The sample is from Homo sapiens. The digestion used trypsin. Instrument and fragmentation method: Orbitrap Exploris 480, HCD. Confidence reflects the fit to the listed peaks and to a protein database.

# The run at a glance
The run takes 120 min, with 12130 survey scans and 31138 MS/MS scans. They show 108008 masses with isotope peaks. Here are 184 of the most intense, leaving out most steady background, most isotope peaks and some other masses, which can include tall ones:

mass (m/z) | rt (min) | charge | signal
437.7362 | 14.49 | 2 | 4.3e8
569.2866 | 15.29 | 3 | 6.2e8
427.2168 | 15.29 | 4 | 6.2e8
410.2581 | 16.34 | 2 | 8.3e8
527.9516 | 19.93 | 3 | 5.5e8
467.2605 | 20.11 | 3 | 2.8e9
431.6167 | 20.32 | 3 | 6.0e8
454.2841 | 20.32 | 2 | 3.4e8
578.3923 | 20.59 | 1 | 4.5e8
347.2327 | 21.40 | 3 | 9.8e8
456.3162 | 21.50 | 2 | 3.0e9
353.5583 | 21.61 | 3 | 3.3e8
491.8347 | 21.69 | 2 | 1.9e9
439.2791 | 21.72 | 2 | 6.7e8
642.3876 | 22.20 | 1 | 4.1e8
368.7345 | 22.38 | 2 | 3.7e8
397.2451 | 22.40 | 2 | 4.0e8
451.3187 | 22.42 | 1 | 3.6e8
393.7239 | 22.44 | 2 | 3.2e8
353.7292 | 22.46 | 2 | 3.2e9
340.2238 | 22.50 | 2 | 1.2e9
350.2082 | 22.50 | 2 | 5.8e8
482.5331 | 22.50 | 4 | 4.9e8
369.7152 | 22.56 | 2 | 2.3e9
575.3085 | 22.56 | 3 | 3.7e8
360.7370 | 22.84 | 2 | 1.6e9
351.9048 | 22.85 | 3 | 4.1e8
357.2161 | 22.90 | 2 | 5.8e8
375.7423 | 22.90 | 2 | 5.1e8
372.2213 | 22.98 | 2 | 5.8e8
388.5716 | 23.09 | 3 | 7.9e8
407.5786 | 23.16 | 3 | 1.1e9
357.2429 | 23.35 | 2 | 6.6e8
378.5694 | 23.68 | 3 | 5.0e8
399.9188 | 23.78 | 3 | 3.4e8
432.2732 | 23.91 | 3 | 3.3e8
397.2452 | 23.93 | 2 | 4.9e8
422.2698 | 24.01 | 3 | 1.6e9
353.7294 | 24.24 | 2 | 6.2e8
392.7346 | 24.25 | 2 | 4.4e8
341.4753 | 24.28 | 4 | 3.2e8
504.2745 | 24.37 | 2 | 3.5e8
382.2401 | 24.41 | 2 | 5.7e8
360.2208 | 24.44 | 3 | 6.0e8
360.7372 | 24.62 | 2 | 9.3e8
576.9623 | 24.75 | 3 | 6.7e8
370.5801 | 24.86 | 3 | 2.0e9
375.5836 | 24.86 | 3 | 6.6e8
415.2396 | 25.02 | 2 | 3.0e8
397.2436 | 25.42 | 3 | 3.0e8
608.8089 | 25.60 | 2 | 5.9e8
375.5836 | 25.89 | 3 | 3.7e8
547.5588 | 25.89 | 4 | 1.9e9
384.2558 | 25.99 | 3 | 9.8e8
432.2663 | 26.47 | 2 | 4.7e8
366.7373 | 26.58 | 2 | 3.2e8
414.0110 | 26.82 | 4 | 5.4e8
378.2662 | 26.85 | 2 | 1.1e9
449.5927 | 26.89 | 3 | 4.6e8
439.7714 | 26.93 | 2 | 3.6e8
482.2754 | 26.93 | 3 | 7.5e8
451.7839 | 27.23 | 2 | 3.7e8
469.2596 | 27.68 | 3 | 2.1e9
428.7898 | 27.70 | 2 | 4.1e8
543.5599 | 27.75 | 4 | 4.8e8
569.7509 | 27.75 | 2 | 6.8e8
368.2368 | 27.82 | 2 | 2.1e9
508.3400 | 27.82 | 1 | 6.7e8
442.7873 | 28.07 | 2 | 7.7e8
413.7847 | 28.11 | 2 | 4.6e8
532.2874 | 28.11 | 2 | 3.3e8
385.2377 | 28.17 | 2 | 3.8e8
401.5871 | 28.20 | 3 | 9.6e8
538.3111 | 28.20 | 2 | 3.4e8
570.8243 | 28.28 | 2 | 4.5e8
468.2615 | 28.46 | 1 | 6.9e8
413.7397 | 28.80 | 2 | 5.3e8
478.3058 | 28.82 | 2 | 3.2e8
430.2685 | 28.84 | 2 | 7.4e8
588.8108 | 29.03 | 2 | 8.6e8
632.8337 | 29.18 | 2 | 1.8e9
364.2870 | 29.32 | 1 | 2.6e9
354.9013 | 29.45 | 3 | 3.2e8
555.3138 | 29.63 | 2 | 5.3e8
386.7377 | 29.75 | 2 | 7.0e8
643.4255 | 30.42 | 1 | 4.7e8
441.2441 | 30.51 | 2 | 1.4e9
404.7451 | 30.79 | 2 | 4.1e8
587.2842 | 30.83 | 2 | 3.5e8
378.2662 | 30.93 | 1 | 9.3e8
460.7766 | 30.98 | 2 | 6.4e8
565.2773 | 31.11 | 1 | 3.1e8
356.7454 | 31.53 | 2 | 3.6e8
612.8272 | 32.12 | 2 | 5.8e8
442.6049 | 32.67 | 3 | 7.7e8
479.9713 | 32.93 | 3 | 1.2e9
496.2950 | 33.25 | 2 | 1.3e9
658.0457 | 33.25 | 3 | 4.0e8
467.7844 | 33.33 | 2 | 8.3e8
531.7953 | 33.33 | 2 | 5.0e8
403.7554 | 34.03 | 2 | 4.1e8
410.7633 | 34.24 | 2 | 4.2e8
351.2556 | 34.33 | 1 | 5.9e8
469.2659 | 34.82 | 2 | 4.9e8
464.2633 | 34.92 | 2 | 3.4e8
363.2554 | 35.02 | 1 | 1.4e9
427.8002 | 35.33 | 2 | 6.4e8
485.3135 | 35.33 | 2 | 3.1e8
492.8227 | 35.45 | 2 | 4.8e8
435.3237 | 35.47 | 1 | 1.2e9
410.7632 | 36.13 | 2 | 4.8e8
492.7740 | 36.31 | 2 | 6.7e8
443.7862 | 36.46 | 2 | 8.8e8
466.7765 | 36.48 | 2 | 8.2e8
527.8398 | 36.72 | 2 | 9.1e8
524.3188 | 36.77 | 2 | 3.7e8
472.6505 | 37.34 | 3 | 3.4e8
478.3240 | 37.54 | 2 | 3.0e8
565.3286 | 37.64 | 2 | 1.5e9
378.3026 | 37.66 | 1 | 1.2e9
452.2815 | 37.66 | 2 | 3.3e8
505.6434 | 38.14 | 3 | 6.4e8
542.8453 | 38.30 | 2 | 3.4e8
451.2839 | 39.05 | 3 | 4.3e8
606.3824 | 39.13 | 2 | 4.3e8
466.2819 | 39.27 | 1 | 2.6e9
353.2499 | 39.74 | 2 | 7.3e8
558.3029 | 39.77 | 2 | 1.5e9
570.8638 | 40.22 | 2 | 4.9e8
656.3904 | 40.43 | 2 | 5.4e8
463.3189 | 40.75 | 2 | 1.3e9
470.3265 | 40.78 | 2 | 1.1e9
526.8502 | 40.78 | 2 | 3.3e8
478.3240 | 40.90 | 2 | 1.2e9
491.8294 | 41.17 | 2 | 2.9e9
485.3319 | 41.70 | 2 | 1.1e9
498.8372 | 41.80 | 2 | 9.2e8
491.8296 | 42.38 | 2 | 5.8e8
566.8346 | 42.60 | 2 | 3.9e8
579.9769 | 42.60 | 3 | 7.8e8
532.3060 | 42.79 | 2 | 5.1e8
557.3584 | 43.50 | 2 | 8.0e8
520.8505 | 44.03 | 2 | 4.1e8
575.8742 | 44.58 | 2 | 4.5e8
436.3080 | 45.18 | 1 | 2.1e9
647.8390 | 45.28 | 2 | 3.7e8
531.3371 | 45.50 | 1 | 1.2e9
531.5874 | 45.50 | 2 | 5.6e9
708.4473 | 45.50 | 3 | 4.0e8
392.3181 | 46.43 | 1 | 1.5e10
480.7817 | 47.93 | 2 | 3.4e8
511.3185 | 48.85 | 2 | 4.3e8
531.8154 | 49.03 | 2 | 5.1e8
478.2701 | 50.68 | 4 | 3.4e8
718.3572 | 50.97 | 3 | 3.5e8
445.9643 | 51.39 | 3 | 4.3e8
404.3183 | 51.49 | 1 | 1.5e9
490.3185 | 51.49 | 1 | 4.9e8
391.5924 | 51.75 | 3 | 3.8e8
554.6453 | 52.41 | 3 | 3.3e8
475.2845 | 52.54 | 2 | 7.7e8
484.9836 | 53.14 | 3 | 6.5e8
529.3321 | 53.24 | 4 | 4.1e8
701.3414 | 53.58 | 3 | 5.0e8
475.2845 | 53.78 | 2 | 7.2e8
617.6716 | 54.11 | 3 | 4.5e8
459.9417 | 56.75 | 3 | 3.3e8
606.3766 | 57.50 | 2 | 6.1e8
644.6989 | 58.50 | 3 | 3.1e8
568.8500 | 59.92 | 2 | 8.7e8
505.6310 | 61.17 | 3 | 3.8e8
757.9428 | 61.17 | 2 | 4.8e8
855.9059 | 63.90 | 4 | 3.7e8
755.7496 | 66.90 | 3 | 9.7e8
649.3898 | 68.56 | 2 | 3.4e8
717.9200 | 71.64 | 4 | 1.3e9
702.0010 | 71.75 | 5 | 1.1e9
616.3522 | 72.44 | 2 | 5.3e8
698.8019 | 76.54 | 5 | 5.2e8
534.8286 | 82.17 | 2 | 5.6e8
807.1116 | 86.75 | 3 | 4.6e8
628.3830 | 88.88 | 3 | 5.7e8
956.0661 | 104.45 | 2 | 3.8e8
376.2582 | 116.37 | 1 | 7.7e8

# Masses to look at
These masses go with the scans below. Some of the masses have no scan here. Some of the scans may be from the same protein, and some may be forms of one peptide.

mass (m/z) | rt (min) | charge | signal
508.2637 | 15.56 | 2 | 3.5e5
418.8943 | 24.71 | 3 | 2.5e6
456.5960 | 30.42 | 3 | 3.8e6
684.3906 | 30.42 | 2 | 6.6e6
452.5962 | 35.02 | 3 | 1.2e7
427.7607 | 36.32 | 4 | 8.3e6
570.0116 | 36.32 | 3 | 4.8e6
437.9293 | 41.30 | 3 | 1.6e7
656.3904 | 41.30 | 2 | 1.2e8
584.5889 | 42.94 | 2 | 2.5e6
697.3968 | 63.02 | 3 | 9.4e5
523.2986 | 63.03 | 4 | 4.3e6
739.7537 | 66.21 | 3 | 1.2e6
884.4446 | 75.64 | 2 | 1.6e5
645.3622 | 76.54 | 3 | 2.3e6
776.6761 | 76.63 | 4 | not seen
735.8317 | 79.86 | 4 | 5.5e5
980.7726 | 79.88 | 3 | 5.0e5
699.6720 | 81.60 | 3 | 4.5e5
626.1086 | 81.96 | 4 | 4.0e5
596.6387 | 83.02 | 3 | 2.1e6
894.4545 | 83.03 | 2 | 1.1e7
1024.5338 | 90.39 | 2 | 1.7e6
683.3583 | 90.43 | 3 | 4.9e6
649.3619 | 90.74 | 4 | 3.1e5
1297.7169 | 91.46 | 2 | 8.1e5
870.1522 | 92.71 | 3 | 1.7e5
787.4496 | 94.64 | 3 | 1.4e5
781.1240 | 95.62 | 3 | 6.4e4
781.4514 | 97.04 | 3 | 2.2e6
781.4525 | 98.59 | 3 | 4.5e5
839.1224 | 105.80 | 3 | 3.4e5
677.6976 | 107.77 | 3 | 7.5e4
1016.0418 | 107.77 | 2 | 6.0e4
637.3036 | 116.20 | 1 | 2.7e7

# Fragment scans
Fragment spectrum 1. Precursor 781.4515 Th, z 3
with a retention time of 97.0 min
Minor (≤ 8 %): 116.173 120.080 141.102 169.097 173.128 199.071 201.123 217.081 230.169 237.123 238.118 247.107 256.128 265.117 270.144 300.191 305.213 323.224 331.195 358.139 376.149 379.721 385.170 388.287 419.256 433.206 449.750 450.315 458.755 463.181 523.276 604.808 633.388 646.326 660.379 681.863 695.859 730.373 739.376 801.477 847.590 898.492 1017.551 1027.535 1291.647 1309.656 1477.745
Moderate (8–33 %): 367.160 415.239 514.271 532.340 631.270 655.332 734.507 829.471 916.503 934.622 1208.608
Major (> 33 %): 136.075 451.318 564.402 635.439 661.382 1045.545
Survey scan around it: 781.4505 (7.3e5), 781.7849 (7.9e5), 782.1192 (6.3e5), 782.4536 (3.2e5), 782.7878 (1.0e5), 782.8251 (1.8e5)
Possible peptides:
#1 [+304.2071]-NLQ[+0.9840]PASEYTVSLVAIK[+304.2071] 0.99
Source protein: Fibronectin (FN1, P02751)
Ions assigned: 661.382 (b3), 451.318 (y1), 635.439 (y3), 1045.545 (b7), 564.402 (y2), 136.075 (immonium Y), 734.507 (y4), 829.471 (b5), 916.503 (b6), 1208.608 (b8), 934.622 (y6), 532.340 (b2), 1291.647 (b9-H2O), 238.118 (internal PAS-H2O), 898.492 (b6-H2O), 385.170 (internal Q[+0.9840]PAS), 265.117 (internal YT), 173.128 (internal TV-CO), 247.107 (internal YT-H2O), 305.213 (tag ion), 847.590 (y5), 217.081 (internal SE), 256.128 (internal PAS), 1027.535 (b7-H2O), 419.256 (b1), 201.123 (internal TV), 199.071 (internal SE-H2O), 169.097 (internal PA), 1309.656 (b9), 1477.745 (b11-H2O), 633.388 (a3), 300.191 (internal VSL), 1017.551 (a7), 801.477 (a5), 237.123 (internal YT-CO), 141.102 (internal PA-CO)

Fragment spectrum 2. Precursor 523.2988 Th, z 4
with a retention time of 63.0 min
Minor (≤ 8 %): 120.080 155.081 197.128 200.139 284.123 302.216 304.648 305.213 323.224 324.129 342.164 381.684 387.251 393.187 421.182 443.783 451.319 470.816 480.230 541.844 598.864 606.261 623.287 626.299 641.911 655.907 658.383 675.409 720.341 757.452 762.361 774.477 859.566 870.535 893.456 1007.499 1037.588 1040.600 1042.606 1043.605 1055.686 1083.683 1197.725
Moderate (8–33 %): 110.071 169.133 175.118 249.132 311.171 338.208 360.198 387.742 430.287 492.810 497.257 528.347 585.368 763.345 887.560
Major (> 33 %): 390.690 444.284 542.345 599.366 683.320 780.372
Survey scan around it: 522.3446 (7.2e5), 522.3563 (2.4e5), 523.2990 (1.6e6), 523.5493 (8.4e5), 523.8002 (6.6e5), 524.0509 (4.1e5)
Possible peptides:
#1 [+304.2071]-RVDVIPVNLPGEHGQR 0.99
Source protein: Fibronectin (FN1, P02751)
Ions assigned: 780.372 (y7), 444.284 (b5 2+), 599.366 (b8 2+), 542.345 (b7 2+), 390.690 (y7 2+), 683.320 (y6), 492.810 (b6 2+), 338.208 (b3 2+), 497.257 (y4), 387.742 (b4 2+), 887.560 (b5), 311.171 (internal PVN), 360.198 (y3), 110.071 (immonium H), 175.118 (y1), 169.133 (internal PV-CO), 763.345 (y7-NH3), 249.132 (y4 2+), 774.477 (b4), 155.081 (internal PG), 626.299 (y5), 342.164 (y6 2+), 197.128 (internal PV), 1197.725 (b8), 284.123 (internal PGE), 305.213 (tag ion), 655.907 (b9 2+), 893.456 (y8), 1007.499 (y9), 675.409 (b3), 870.535 (b5-NH3), 859.566 (a5), 1083.683 (b7), 762.361 (y7-H2O), 421.182 (internal PGEH), 606.261 (internal PGEHGQ), 757.452 (b4-NH3), 480.230 (y4-NH3), 381.684 (y7-H2O 2+), 324.129 (internal GEH), 658.383 (b3-NH3), 304.648 (y5-H2O 2+), 1055.686 (a7)

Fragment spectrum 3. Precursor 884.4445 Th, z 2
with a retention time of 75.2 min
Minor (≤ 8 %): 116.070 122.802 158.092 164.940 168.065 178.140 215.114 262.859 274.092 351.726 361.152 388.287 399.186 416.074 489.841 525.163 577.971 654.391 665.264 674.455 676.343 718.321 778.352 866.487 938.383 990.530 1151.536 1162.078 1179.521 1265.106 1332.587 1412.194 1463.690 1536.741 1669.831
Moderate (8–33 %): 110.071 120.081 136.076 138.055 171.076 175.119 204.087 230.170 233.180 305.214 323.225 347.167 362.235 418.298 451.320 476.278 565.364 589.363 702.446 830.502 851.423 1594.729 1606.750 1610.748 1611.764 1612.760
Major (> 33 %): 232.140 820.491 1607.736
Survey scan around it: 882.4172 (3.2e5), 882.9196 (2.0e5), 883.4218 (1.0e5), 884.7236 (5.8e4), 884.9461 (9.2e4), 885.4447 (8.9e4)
Possible peptides:
#1 [+304.2071]-GNLLQC[+57.0215]IC[+57.0215]TGN[+0.9840]GR 0.99
Source protein: Fibronectin (FN1, P02751)
Ions assigned: 232.140 (y2), 175.119 (y1), 305.214 (tag ion), 830.502 (b5), 589.363 (b3), 476.278 (b2), 702.446 (b4), 362.235 (b1), 347.167 (y3), 1179.521 (y10), 778.352 (y7), 1536.741 (b11), 938.383 (y8), 665.264 (y6), 990.530 (b6), 674.455 (a4), 158.092 (y1-NH3), 215.114 (y2-NH3)

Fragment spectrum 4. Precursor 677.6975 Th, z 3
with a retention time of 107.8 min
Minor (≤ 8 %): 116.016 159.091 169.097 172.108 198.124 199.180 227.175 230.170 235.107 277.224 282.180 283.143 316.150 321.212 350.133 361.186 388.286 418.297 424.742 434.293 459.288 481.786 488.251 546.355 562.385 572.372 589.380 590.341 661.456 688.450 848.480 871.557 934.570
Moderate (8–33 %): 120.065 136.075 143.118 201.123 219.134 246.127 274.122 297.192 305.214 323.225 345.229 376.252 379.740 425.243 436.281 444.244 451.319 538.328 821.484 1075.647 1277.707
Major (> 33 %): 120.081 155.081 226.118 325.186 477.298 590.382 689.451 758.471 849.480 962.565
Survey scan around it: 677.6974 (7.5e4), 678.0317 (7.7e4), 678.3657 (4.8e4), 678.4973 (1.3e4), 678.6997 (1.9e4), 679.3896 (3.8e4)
Possible peptides:
#1 [+304.2071]-ATLVC[+57.0215]LISDFYPGAVT 0.99
Source protein: Immunoglobulin lambda constant 2 (IGLC2, P0DOY2) (or a close relative)
Ions assigned: 689.451 (b4), 590.382 (b3), 849.480 (b5), 226.118 (internal PGA), 120.081 (immonium F), 962.565 (b6), 155.081 (internal PG), 477.298 (b2), 325.186 (internal PGAV), 305.214 (tag ion), 136.075 (immonium Y), 444.244 (y5), 120.065 (y1), 219.134 (y2), 1277.707 (b9), 821.484 (a5), 376.252 (b1), 1075.647 (b7), 246.127 (internal C[+57.0215]L-CO), 274.122 (internal C[+57.0215]L), 201.123 (y2-H2O), 661.456 (a4), 350.133 (internal SDF), 459.288 (b2-H2O), 572.372 (b3-H2O), 227.175 (internal LI), 316.150 (internal ISD), 934.570 (a6), 562.385 (a3), 199.180 (internal LI-CO)

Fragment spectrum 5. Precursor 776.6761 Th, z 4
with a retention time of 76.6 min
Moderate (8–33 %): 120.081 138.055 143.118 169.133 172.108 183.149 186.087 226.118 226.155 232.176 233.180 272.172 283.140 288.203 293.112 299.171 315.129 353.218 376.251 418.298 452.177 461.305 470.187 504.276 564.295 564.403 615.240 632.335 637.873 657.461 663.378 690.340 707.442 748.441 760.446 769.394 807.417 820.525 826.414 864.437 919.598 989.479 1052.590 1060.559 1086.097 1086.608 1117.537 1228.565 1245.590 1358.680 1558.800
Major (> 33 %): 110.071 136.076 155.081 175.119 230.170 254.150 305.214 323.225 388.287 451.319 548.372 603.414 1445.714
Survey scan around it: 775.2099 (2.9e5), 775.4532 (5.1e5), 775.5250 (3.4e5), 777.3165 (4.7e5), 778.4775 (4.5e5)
Possible peptides:
#1 GLK[+304.2071]PGVVYEGQLISIQQYGHQEVTR 0.99
Source protein: Fibronectin (FN1, P02751)
Ions assigned: 305.214 (tag ion), 603.414 (b3), 254.150 (internal PGV), 175.119 (y1), 1445.714 (y12), 136.076 (immonium Y), 110.071 (immonium H), 1245.590 (y10), 989.479 (y8), 143.118 (a2), 826.414 (y7), 353.218 (internal PGVV), 315.129 (internal EGQ), 632.335 (y5), 1117.537 (y9), 1558.800 (y13), 1358.680 (y11), 299.171 (internal GQL), 769.394 (y6), 1228.565 (y10-NH3), 504.276 (y4)

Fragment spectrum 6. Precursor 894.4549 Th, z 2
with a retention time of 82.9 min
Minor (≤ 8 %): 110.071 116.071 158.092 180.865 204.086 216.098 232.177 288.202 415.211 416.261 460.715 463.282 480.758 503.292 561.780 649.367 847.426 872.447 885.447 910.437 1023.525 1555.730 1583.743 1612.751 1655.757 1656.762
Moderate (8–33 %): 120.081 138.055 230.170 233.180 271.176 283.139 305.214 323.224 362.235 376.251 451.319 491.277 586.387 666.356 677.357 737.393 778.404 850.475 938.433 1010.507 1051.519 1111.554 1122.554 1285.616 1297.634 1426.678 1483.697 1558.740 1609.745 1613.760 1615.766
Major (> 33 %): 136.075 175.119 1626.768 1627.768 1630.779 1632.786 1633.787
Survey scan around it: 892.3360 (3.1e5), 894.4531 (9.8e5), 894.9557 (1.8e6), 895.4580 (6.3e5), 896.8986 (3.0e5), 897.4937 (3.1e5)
Possible peptides:
#1 [+304.2071]-GEWTC[+57.0215]IAYSQLR 0.99
Source protein: Fibronectin (FN1, P02751)
Ions assigned: 136.075 (immonium Y), 175.119 (y1), 1297.634 (y10), 938.433 (b5), 491.277 (b2), 1122.554 (b7), 1111.554 (y9), 1010.507 (y8), 737.393 (y6), 778.404 (b4), 305.214 (tag ion), 1051.519 (b6), 362.235 (b1), 677.357 (b3), 1426.678 (y11), 850.475 (y7), 271.176 (y2-NH3), 666.356 (y5), 1285.616 (b8), 463.282 (a2), 503.292 (y4), 158.092 (y1-NH3), 885.447 (parent-H2O 2+), 288.202 (y2), 910.437 (a5), 649.367 (a3), 416.261 (y3), 1023.525 (a6)

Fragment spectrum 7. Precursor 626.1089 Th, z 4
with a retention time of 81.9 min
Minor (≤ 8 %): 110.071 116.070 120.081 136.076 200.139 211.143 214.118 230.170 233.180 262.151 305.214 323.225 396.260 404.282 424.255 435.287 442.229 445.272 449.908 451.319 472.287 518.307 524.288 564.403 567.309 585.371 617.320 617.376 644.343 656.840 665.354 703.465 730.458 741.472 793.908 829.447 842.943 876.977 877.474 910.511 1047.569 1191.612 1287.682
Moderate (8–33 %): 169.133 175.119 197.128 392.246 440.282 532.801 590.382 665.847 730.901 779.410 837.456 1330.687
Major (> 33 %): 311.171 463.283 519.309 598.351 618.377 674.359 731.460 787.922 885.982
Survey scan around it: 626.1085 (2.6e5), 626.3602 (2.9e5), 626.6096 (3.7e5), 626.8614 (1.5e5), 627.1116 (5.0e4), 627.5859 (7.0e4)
Possible peptides:
#1 [+304.2071]-VDVIPVNLPGEHGQ[+0.9840]RLPISR 0.95
Source protein: Fibronectin (FN1, P02751)
Ions assigned: 618.377 (b3), 674.359 (y12 2+), 519.309 (b2), 885.982 (y16 2+), 731.460 (b4), 787.922 (y14 2+), 311.171 (internal PVN), 169.133 (internal PV-CO), 532.801 (y9 2+), 665.847 (y12-NH3 2+), 175.119 (y1), 837.456 (y15 2+), 730.901 (y13 2+), 197.128 (internal PV), 590.382 (a3), 1330.687 (y12-NH3), 779.410 (y14-NH3 2+), 404.282 (b1), 877.474 (y16-NH3 2+), 110.071 (immonium H), 472.287 (y4), 910.511 (y8-NH3), 424.255 (internal IPVN), 305.214 (tag ion), 876.977 (y16-H2O 2+), 449.908 (y12 3+), 703.465 (a4), 585.371 (y5), 665.354 (y12-H2O 2+), 741.472 (y6), 214.118 (internal VN), 1047.569 (y9-NH3), 524.288 (y9-NH3 2+), 617.320 (y11-NH3 2+), 262.151 (y2), 211.143 (internal IP)

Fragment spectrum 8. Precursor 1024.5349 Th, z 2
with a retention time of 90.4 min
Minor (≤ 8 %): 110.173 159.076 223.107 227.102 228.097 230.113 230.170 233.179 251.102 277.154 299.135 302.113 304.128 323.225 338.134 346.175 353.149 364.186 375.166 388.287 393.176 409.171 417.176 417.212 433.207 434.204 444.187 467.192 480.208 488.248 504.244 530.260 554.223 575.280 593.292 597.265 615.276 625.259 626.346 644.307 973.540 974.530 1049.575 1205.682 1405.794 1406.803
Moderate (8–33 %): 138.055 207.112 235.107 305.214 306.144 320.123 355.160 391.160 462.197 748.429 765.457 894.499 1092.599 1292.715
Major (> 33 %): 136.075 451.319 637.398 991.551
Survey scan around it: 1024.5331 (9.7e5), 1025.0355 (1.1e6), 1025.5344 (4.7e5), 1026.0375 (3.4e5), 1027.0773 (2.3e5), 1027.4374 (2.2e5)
Possible peptides:
#1 YAASSYLSLTPEQWK[+304.2071] 0.99
Source protein: Immunoglobulin lambda constant 2 (IGLC2, P0DOY2) (or a close relative)
Ions assigned: 991.551 (y5), 451.319 (y1), 637.398 (y2), 136.075 (immonium Y), 1092.599 (y6), 235.107 (b2), 765.457 (y3), 1292.715 (y8), 320.123 (internal SSY-H2O), 207.112 (a2), 355.160 (internal PEQ), 748.429 (y3-NH3), 462.197 (b5-H2O), 305.214 (tag ion), 306.144 (b3), 894.499 (y4), 1205.682 (y7), 346.175 (internal SYL-H2O), 338.134 (internal SSY), 251.102 (internal SY), 375.166 (b4-H2O), 1406.803 (y9 isotope), 223.107 (internal SY-CO), 277.154 (internal YL), 393.176 (b4), 364.186 (internal SYL), 227.102 (internal PE), 480.208 (b5), 625.259 (b6-H2O), 444.187 (internal EQW), 974.530 (y5-NH3), 1405.794 (y9), 159.076 (internal AS), 973.540 (y5-H2O), 230.113 (internal AAS), 409.171 (internal ASSY)

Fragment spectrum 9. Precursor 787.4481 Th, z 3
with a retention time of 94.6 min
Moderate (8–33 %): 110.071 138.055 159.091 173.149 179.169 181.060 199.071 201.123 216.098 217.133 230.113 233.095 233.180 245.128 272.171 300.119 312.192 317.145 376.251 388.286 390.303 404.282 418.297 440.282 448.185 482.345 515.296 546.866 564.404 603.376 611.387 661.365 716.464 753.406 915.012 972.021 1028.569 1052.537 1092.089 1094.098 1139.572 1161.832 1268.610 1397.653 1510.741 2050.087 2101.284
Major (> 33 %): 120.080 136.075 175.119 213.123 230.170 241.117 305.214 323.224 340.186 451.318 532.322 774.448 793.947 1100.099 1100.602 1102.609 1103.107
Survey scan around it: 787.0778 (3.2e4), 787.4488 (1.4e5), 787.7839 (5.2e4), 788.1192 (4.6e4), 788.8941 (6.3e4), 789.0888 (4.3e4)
Possible peptides:
#1 [+304.2071]-LK[+304.2071]LEESYDLEPFLR 0.99
Source protein: Serpin B8 (SERPINB8, P50452)
Ions assigned: 774.448 (y6), 532.322 (y4), 120.080 (immonium F), 175.119 (y1), 305.214 (tag ion), 793.947 (b8 2+), 136.075 (immonium Y), 340.186 (internal LEP), 515.296 (y4-NH3), 418.297 (b1), 1510.741 (y12), 1139.572 (y9), 546.866 (b4 2+), 972.021 (y13 2+), 1268.610 (y10), 915.012 (b10 2+), 390.303 (a1), 611.387 (b5 2+), 1397.653 (y11), 1052.537 (y8), 661.365 (y5), 482.345 (b3 2+)

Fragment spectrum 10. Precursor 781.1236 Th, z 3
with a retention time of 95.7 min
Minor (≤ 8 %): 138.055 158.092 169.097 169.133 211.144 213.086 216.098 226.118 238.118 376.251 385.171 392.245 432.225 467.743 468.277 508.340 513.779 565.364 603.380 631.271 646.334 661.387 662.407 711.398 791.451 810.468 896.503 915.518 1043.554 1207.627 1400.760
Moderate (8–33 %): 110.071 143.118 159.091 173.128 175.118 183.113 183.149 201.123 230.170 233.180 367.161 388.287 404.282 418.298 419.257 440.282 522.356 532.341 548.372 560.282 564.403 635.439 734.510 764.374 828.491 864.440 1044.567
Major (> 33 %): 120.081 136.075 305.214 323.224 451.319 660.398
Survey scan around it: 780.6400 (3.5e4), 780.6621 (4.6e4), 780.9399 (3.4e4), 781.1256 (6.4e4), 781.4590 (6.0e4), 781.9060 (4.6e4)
Against scan 1, this peptide measures about 0.98 Da lighter. The peaks in common include scan 1's b1, b2, y1, y2, y3 and y4. Shifted by that mass: that scan's b3 to 660.398, b5 to 828.491, b6 to 915.518, b7 to 1044.567, b8 to 1207.627.
Possible peptides:
#1 [+304.2071]-NLQPASEYTVSLVAIK[+304.2071] 0.99
Source protein: Fibronectin (FN1, P02751)
Ions assigned: 451.319 (y1), 660.398 (b3), 305.214 (tag ion), 136.075 (immonium Y), 564.403 (y2), 635.439 (y3), 734.510 (y4), 1044.567 (b7), 828.491 (b5), 419.257 (b1), 532.341 (b2), 915.518 (b6), 1207.627 (b8), 385.171 (internal PASE), 810.468 (b5-H2O), 508.340 (y7-H2O 2+), 896.503 (y14-H2O 2+)

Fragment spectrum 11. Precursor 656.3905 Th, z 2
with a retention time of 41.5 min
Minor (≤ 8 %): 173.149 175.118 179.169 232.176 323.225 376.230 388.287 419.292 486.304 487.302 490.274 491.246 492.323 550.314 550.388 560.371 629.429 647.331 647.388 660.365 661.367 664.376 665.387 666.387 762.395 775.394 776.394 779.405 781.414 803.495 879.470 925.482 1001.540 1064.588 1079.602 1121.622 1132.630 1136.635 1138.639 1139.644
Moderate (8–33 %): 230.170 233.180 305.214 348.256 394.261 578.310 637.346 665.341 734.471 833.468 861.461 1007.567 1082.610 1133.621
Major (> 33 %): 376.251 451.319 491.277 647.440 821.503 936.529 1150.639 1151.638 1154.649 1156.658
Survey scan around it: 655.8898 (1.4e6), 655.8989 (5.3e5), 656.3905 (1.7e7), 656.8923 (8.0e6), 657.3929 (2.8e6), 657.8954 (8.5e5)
Possible peptides:
#1 [+304.2071]-ADSSPVK[+304.2071] 0.99
Source protein: Immunoglobulin lambda constant 2 (IGLC2, P0DOY2) (or a close relative)
Ions assigned: 491.277 (b2), 821.503 (y5), 647.440 (y3), 451.319 (y1), 936.529 (y6), 376.251 (b1), 665.341 (b4), 861.461 (b6), 734.471 (y4), 305.214 (tag ion), 578.310 (b3), 348.256 (a1), 833.468 (a6), 637.346 (a4), 647.331 (b4-H2O), 647.388 (parent-H2O 2+), 550.388 (y2), 762.395 (b5), 803.495 (y5-H2O), 629.429 (y3-H2O), 550.314 (a3)

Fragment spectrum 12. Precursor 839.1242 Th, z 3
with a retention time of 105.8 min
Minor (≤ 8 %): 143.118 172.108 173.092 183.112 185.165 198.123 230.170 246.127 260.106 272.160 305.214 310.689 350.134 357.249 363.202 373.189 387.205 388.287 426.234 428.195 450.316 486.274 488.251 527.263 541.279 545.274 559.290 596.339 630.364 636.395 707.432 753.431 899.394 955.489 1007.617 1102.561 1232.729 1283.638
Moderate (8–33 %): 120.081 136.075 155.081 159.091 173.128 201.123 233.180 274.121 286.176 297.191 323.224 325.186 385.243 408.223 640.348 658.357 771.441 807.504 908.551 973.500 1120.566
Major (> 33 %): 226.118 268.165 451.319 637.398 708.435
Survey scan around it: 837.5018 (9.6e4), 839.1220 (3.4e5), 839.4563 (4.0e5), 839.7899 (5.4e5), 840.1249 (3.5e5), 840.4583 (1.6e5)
Possible peptides:
#1 ATLVC[+57.0215]LISDFYPGAVTVAWK[+304.2071] 0.99
Source protein: Immunoglobulin lambda constant 2 (IGLC2, P0DOY2) (or a close relative)
Ions assigned: 637.398 (y2), 451.319 (y1), 708.435 (y3), 226.118 (internal PGA), 268.165 (b3-H2O), 136.075 (immonium Y), 155.081 (b2-H2O), 120.081 (immonium F), 908.551 (y5), 325.186 (internal PGAV), 807.504 (y4), 159.091 (immonium W), 173.128 (internal IS-CO), 658.357 (b6), 771.441 (b7), 201.123 (internal IS), 640.348 (b6-H2O), 274.121 (internal C[+57.0215]L), 1120.566 (b10), 973.500 (b9), 286.176 (b3), 385.243 (b4), 305.214 (tag ion), 1232.729 (y9), 753.431 (b7-H2O), 545.274 (b5), 373.189 (internal LVC[+57.0215]), 310.689 (y2-NH3 2+), 350.134 (internal SDF), 1007.617 (y6), 426.234 (internal PGAVT), 173.092 (b2), 486.274 (internal LVC[+57.0215]L), 357.249 (a4), 630.364 (a6), 1102.561 (b10-H2O), 246.127 (internal C[+57.0215]L-CO), 272.160 (internal AVT), 387.205 (internal C[+57.0215]LI), 955.489 (b9-H2O), 1283.638 (b11), 527.263 (b5-H2O), 260.106 (internal VC[+57.0215]), 183.112 (internal IS-H2O)

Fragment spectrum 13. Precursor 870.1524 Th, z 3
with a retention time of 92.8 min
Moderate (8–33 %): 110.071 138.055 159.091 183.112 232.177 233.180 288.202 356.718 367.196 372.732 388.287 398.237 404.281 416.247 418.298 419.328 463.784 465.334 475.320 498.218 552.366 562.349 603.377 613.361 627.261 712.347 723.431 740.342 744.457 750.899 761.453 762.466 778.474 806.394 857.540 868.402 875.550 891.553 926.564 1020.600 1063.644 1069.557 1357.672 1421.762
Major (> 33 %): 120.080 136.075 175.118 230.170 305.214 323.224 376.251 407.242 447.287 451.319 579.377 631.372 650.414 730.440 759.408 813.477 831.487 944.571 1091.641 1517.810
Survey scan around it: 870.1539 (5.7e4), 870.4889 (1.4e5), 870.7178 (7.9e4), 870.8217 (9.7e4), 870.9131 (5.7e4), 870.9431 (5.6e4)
Possible peptides: unassigned

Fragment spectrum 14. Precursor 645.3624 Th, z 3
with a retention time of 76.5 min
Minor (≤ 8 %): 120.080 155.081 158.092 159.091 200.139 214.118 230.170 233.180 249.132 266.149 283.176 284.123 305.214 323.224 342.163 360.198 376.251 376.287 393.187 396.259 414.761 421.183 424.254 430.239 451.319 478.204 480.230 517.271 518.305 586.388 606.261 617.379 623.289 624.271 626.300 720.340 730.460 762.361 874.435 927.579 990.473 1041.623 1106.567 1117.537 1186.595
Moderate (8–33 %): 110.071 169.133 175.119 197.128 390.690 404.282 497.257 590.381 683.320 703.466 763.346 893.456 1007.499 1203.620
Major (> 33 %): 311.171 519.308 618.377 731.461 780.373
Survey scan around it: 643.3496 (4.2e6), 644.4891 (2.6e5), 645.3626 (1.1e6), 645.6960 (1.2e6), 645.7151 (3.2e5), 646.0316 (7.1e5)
Relative to scan 2, the neutral mass is about 156.10 Da lighter. Shared peaks include that scan's y4 2+, y5, y6, y6 2+, y7, y7 2+, y8 and y9. Moved by the same mass: that scan's b3 to 519.308 (b2 here), b4 to 618.377 (b3 here), b5 to 731.461 (b4 here), b7 to 927.579 (b6 here), b8 to 1041.623 (b7 here).
Possible peptides:
#1 [+304.2071]-VDVIPVNLPGEHGQR 0.99
Source protein: Fibronectin (FN1, P02751)
Ions assigned: 731.461 (b4), 618.377 (b3), 780.373 (y7), 519.308 (b2), 311.171 (internal PVN), 169.133 (internal PV-CO), 1007.499 (y9), 1203.620 (y11), 497.257 (y4), 197.128 (internal PV), 390.690 (y7 2+), 683.320 (y6), 763.346 (y7-NH3), 590.381 (a3), 404.282 (b1), 110.071 (immonium H), 175.119 (y1), 893.456 (y8), 703.466 (a4), 360.198 (y3), 305.214 (tag ion), 1106.567 (y10), 990.473 (y9-NH3), 424.254 (internal IPVN), 1041.623 (b7), 1186.595 (y11-NH3), 606.261 (internal PGEHGQ), 376.287 (a1), 927.579 (b6), 480.230 (y4-NH3), 421.183 (internal PGEH), 762.361 (y7-H2O), 626.300 (y5), 155.081 (internal PG), 478.204 (internal PGEHG), 342.163 (y6 2+), 284.123 (internal PGE), 249.132 (y4 2+), 214.118 (internal VN), 158.092 (y1-NH3)

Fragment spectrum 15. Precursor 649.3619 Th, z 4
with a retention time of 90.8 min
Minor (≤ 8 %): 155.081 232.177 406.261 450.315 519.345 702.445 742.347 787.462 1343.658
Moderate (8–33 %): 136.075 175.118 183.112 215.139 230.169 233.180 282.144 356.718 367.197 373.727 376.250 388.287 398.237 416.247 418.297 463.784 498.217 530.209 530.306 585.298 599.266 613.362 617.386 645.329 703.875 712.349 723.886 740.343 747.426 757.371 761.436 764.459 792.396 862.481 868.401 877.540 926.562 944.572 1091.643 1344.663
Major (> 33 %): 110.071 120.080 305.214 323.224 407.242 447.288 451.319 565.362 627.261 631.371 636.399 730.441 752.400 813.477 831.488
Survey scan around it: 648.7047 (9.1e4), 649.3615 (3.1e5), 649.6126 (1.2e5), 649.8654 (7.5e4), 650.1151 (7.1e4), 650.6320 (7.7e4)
Possible peptides:
#1 [+304.2071]-AAPSVTLFPPSSEELQANK[+304.2071] 0.99
Source protein: Immunoglobulin lambda constant 2 (IGLC2, P0DOY2) (or a close relative)
Ions assigned: 120.080 (immonium F), 752.400 (y11 2+), 447.288 (b2), 451.319 (y1), 813.477 (b6-H2O), 636.399 (y3), 631.371 (b4), 565.362 (y2), 305.214 (tag ion), 831.488 (b6), 627.261 (internal PPSSEE), 730.441 (b5), 613.362 (b4-H2O), 376.250 (b1), 944.572 (b7), 1091.643 (b8), 764.459 (y4), 498.217 (internal PPSSE), 747.426 (y4-NH3), 703.875 (y10 2+), 530.209 (internal PSSEE), 926.562 (b7-H2O), 282.144 (internal PPS), 877.540 (y5), 215.139 (internal TL), 702.445 (a5)

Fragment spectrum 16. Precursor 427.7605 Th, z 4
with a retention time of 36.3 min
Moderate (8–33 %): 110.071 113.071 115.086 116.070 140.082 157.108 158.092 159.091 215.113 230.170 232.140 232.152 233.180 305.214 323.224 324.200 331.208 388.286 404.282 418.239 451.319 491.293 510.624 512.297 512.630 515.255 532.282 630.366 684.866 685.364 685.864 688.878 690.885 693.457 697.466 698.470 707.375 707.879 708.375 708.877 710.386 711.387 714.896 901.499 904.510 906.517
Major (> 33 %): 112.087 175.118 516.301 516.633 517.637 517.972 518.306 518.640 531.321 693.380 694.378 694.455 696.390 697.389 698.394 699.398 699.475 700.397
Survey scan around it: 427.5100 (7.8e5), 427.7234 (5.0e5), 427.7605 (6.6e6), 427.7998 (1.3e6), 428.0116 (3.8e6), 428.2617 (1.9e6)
Possible peptides:
#1 [+304.2071]-WRPK[+304.2071]NSVGR 0.99
Source protein: Fibronectin (FN1, P02751)
Ions assigned: 175.118 (y1), 531.321 (y7 2+), 112.087 (immonium R-NH3), 532.282 (y5), 159.091 (immonium W), 305.214 (tag ion), 158.092 (y1-NH3), 630.366 (b2-NH3), 232.140 (y2), 491.293 (b1), 418.239 (y4), 331.208 (y3), 515.255 (y5-NH3), 215.113 (y2-NH3), 324.200 (b2 2+), 157.108 (y1-H2O)

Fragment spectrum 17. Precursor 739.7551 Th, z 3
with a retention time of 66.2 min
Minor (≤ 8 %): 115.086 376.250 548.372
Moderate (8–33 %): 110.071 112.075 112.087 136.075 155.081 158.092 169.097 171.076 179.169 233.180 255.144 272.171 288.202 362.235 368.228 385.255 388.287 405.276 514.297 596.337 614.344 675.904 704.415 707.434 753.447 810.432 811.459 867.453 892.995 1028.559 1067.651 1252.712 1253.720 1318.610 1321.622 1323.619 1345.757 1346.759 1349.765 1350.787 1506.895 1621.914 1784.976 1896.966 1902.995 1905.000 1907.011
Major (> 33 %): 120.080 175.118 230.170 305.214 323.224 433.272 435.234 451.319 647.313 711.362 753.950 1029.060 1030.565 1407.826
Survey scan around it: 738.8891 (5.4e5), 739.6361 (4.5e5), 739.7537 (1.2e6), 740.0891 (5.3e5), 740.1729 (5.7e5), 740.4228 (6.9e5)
Possible peptides:
#1 [+304.2071]-QYN[+0.9840]VGPSVSK[+304.2071]YPLR 0.99
Source protein: Fibronectin (FN1, P02751)
Ions assigned: 753.950 (y11 2+), 175.118 (y1), 711.362 (b3), 433.272 (b1), 305.214 (tag ion), 1407.826 (y10), 810.432 (b4), 136.075 (immonium Y), 704.415 (y10 2+), 385.255 (y3), 892.995 (y13 2+), 1506.895 (y11), 867.453 (b5), 596.337 (b2), 1621.914 (y12), 1067.651 (y6), 811.459 (y12 2+), 368.228 (y3-NH3), 155.081 (internal GP), 288.202 (y2), 675.904 (y9 2+), 158.092 (y1-NH3), 405.276 (a1), 1784.976 (y13), 112.087 (immonium R-NH3)

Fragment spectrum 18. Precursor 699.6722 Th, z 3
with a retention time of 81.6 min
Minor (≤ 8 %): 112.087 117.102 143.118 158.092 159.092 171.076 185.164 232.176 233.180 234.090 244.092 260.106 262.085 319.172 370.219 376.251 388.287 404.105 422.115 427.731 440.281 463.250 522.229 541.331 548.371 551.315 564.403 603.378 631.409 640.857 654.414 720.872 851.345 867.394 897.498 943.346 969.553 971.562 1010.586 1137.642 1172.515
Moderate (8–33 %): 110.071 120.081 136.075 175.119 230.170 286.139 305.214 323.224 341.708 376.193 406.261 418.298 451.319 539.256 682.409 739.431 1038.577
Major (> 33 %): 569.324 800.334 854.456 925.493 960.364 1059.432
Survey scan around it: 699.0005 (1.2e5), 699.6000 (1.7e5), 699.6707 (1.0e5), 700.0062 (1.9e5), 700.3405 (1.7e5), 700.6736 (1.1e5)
Possible peptides:
#1 [+304.2071]-TYLGN[+0.9840]ALVC[+57.0215]TC[+57.0215]YGGSR 0.99
Source protein: Fibronectin (FN1, P02751)
Ions assigned: 854.456 (b5), 925.493 (b6), 960.364 (y8), 569.324 (b2), 1059.432 (y9), 800.334 (y7), 1038.577 (b7), 136.075 (immonium Y), 682.409 (b3), 175.119 (y1), 305.214 (tag ion), 406.261 (b1), 539.256 (y5), 376.193 (y4), 739.431 (b4), 286.139 (internal LGN[+0.9840]), 262.085 (internal C[+57.0215]T), 943.346 (y8-NH3), 897.498 (a6), 260.106 (internal VC[+57.0215]), 244.092 (internal GN[+0.9840]A), 1172.515 (y10), 522.229 (y5-NH3), 158.092 (y1-NH3), 541.331 (a2), 1137.642 (b8), 551.315 (b2-H2O), 319.172 (y3), 422.115 (internal C[+57.0215]TC[+57.0215]), 1010.586 (a7), 654.414 (a3), 404.105 (internal C[+57.0215]TC[+57.0215]-H2O), 234.090 (internal C[+57.0215]T-CO), 112.087 (immonium R-NH3)

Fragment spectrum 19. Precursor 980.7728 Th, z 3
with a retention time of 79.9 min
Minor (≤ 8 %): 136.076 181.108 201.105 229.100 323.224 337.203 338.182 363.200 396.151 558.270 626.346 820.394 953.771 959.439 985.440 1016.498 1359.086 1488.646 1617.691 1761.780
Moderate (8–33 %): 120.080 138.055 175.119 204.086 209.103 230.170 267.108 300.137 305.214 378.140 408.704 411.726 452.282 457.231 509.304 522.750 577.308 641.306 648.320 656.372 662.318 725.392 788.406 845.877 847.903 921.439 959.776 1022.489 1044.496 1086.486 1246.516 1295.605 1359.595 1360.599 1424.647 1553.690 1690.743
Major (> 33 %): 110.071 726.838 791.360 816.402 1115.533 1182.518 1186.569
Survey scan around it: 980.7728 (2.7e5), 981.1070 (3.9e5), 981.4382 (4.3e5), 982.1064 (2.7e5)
Possible peptides:
#1 [+304.2071]-FGFC[+57.0215]PMAAHEEIC[+57.0215]TTNEGVM[+15.9949]YR 0.99
Source protein: Fibronectin (FN1, P02751)
Ions assigned: 110.071 (immonium H), 816.402 (b4), 1186.569 (b8), 1182.518 (y10-CH4SO), 1115.533 (b7), 726.838 (b10 2+), 791.360 (b11 2+), 1553.690 (y13-CH4SO), 1424.647 (y12-CH4SO), 656.372 (b3), 1295.605 (y11-CH4SO), 1044.496 (b6), 175.119 (y1), 959.776 (parent-CH4SO 3+ isotope), 662.318 (b9 2+), 577.308 (y5-CH4SO), 1246.516 (y10), 1022.489 (y9-CH4SO), 847.903 (b12 2+), 1360.599 (y11 isotope), 921.439 (y8-CH4SO), 1359.595 (y11), 267.108 (internal HE), 300.137 (internal PMA), 452.282 (b1), 509.304 (b2), 788.406 (a4), 120.080 (immonium F), 1086.486 (y9), 641.306 (y5), 305.214 (tag ion), 1690.743 (y14-CH4SO), 378.140 (internal HEE-H2O), 209.103 (internal AH), 1617.691 (y13), 229.100 (internal PM), 1016.498 (a6), 181.108 (internal AH-CO), 820.394 (y7-CH4SO), 396.151 (internal HEE), 201.105 (internal PM-CO), 1761.780 (y15-CH4SO), 985.440 (y8), 1488.646 (y12), 959.439 (parent-CH4SO 3+), 338.182 (y2), 136.076 (immonium Y)

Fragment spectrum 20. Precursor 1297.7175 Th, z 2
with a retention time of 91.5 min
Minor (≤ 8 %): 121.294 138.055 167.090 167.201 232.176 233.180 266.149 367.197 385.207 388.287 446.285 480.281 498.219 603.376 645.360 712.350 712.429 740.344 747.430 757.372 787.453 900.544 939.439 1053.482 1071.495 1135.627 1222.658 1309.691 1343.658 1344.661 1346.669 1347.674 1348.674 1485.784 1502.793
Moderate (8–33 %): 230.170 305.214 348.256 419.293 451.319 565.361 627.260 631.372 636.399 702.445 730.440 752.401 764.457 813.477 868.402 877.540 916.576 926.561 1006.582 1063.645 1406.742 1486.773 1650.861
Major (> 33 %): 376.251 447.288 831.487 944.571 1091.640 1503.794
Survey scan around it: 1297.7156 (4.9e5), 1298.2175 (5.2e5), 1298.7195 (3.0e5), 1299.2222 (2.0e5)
The same neutral mass as scan 15, in a different charge state. Recurring here: scan 15's b7, b8, y1, y2, y3, y4, y5 and y11 2+.
Possible peptides:
#1 [+304.2071]-AAPSVTLFPPSSEELQANK[+304.2071] 0.99
Source protein: Immunoglobulin lambda constant 2 (IGLC2, P0DOY2) (or a close relative)
Ions assigned: 1503.794 (y11), 447.288 (b2), 1091.640 (b8), 376.251 (b1), 944.571 (b7), 831.487 (b6), 730.440 (b5), 636.399 (y3), 565.361 (y2), 631.372 (b4), 926.561 (b7-H2O), 451.319 (y1), 764.457 (y4), 1063.645 (a8), 1406.742 (y10), 702.445 (a5), 305.214 (tag ion), 877.540 (y5), 752.401 (y11 2+), 1486.773 (y11-NH3), 348.256 (a1), 419.293 (a2), 916.576 (a7), 813.477 (b6-H2O), 1006.582 (y6), 1650.861 (y12), 627.260 (internal PPSSEE), 1485.784 (y11-H2O), 1309.691 (y9), 1222.658 (y8), 747.430 (y4-NH3), 712.429 (b5-H2O), 498.219 (internal PPSSE), 1135.627 (y7), 645.360 (internal PSVTLF), 385.207 (internal PSVT), 603.376 (a4)

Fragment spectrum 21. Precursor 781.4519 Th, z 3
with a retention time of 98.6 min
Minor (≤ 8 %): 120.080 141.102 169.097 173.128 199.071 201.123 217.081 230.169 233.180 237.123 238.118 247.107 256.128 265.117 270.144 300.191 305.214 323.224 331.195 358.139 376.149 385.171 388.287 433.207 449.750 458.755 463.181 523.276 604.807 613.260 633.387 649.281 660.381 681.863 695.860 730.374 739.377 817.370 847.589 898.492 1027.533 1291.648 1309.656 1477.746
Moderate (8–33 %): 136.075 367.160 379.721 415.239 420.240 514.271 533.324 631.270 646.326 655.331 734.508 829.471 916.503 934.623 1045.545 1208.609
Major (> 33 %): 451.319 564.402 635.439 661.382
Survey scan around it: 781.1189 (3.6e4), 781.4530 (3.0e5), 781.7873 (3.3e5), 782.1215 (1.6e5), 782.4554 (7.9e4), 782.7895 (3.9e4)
The same precursor as scan 1, but 2 min later. A modification may sit on another residue here, which would move the fragments between the two sites. Recurring here: scan 1's b8, b9, y1, y2, y3, y4, y5 and y6.
Possible peptides:
#1 [+304.2071]-N[+0.9840]LQPASEYTVSLVAIK[+304.2071] 0.99
Source protein: Fibronectin (FN1, P02751)
Ions assigned: 661.382 (b3), 451.319 (y1), 635.439 (y3), 564.402 (y2), 1045.545 (b7), 734.508 (y4), 136.075 (immonium Y), 829.471 (b5), 916.503 (b6), 420.240 (b1), 533.324 (b2), 1208.609 (b8), 934.623 (y6), 238.118 (internal PAS-H2O), 1291.648 (b9-H2O), 385.171 (internal PASE), 305.214 (tag ion), 265.117 (internal YT), 247.107 (internal YT-H2O), 898.492 (b6-H2O), 201.123 (internal TV), 173.128 (internal TV-CO), 256.128 (internal PAS), 169.097 (internal PA), 217.081 (internal SE), 847.589 (y5), 1477.746 (b11-H2O), 1027.533 (b7-H2O), 1309.656 (b9), 633.387 (a3), 199.071 (internal SE-H2O), 649.281 (internal PASEYT), 141.102 (internal PA-CO), 237.123 (internal YT-CO), 300.191 (internal VSL)

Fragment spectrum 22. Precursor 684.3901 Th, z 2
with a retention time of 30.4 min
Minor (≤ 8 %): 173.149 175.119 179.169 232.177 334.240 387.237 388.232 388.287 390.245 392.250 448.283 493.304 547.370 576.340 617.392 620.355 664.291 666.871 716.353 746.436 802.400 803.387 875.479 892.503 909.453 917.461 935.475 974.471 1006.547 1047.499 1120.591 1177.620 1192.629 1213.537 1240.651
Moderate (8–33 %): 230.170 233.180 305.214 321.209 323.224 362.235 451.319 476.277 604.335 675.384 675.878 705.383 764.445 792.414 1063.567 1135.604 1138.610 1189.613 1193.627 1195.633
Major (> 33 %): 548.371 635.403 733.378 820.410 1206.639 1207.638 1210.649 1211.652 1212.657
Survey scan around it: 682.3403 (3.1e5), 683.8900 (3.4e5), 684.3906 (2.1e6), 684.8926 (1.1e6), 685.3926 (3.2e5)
Possible peptides:
#1 [+304.2071]-GNQESPK[+304.2071] 0.99
Source protein: Fibronectin (FN1, P02751)
Ions assigned: 548.371 (y2), 820.410 (b5), 733.378 (b4), 635.403 (y3), 362.235 (b1), 451.319 (y1), 604.335 (b3), 675.878 (parent-NH3 2+), 305.214 (tag ion), 476.277 (b2), 764.445 (y4), 705.383 (a4), 792.414 (a5), 675.384 (parent-H2O 2+), 892.503 (y5), 1006.547 (y6), 802.400 (b5-H2O), 576.340 (a3), 746.436 (y4-H2O), 875.479 (y5-NH3), 448.283 (a2), 803.387 (b5-NH3), 917.461 (b6), 617.392 (y3-H2O), 716.353 (b4-NH3), 334.240 (a1)

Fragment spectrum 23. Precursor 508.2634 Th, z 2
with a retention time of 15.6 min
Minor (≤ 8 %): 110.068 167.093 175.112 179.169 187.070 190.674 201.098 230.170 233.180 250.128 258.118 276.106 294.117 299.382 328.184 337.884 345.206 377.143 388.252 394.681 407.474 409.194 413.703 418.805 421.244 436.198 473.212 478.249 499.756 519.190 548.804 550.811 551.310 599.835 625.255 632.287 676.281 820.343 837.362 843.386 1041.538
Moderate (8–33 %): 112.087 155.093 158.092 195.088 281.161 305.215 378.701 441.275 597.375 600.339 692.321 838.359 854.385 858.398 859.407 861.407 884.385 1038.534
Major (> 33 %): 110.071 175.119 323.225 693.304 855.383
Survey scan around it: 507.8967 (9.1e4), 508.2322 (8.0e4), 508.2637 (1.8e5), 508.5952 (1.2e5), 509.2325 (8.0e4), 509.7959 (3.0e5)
Possible peptides: no reliable match

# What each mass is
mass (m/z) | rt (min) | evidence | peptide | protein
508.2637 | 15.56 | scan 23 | no label | -
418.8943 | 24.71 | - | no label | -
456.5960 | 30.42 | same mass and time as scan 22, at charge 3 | [+304.2071]-GNQESPK[+304.2071] | FN1
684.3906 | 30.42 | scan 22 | [+304.2071]-GNQESPK[+304.2071] | FN1
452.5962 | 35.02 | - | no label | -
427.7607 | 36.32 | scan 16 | [+304.2071]-WRPK[+304.2071]NSVGR | FN1
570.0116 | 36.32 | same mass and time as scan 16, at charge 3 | [+304.2071]-WRPK[+304.2071]NSVGR | FN1
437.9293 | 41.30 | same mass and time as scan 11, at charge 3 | [+304.2071]-ADSSPVK[+304.2071] | IGLC2 (or a close relative)
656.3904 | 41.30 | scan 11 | [+304.2071]-ADSSPVK[+304.2071] | IGLC2 (or a close relative)
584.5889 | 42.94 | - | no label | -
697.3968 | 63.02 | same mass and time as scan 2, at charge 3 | [+304.2071]-RVDVIPVNLPGEHGQR | FN1
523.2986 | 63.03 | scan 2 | [+304.2071]-RVDVIPVNLPGEHGQR | FN1
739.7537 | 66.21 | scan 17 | [+304.2071]-QYN[+0.9840]VGPSVSK[+304.2071]YPLR | FN1
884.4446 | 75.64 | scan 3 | [+304.2071]-GNLLQC[+57.0215]IC[+57.0215]TGN[+0.9840]GR | FN1
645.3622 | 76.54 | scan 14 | [+304.2071]-VDVIPVNLPGEHGQR | FN1
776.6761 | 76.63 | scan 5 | GLK[+304.2071]PGVVYEGQLISIQQYGHQEVTR | FN1
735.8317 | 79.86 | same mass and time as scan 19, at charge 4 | [+304.2071]-FGFC[+57.0215]PMAAHEEIC[+57.0215]TTNEGVM[+15.9949]YR | FN1
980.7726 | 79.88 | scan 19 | [+304.2071]-FGFC[+57.0215]PMAAHEEIC[+57.0215]TTNEGVM[+15.9949]YR | FN1
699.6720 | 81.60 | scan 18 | [+304.2071]-TYLGN[+0.9840]ALVC[+57.0215]TC[+57.0215]YGGSR | FN1
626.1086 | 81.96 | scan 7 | [+304.2071]-VDVIPVNLPGEHGQ[+0.9840]RLPISR | FN1
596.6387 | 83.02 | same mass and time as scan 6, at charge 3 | [+304.2071]-GEWTC[+57.0215]IAYSQLR | FN1
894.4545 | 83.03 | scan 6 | [+304.2071]-GEWTC[+57.0215]IAYSQLR | FN1
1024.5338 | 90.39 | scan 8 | YAASSYLSLTPEQWK[+304.2071] | IGLC2 (or a close relative)
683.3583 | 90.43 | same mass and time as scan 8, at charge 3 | YAASSYLSLTPEQWK[+304.2071] | IGLC2 (or a close relative)
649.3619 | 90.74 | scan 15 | [+304.2071]-AAPSVTLFPPSSEELQANK[+304.2071] | IGLC2 (or a close relative)
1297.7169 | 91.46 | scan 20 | [+304.2071]-AAPSVTLFPPSSEELQANK[+304.2071] | IGLC2 (or a close relative)
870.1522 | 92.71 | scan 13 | no label | -
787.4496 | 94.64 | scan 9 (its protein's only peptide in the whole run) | [+304.2071]-LK[+304.2071]LEESYDLEPFLR | SERPINB8 (rests on one peptide)
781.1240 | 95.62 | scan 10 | [+304.2071]-NLQPASEYTVSLVAIK[+304.2071] | FN1
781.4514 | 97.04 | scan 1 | [+304.2071]-NLQ[+0.9840]PASEYTVSLVAIK[+304.2071] | FN1
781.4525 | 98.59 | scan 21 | [+304.2071]-N[+0.9840]LQPASEYTVSLVAIK[+304.2071] | FN1
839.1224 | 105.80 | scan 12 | ATLVC[+57.0215]LISDFYPGAVTVAWK[+304.2071] | IGLC2 (or a close relative)
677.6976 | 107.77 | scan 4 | [+304.2071]-ATLVC[+57.0215]LISDFYPGAVT | IGLC2 (or a close relative)
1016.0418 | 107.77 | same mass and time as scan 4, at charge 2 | [+304.2071]-ATLVC[+57.0215]LISDFYPGAVT | IGLC2 (or a close relative)
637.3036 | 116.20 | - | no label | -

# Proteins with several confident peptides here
- Scans 1, 2, 3, 5, 6, 7, 10, 14, 16, 17, 18, 19, 21 and 22: 12 peptides of Fibronectin (FN1, P02751). These scans cover residues 68-83, 253-265, 458-479, 504-515, 645-653, 670-694, 938-958 and 1041-1077 of its 2477 residues.
- Scans 4, 8, 11, 12, 15 and 20: 5 peptides of Immunoglobulin lambda constant 2 (IGLC2, P0DOY2). These scans cover residues 5-50 and 66-80 of its 106 residues. Each could also come from a close relative.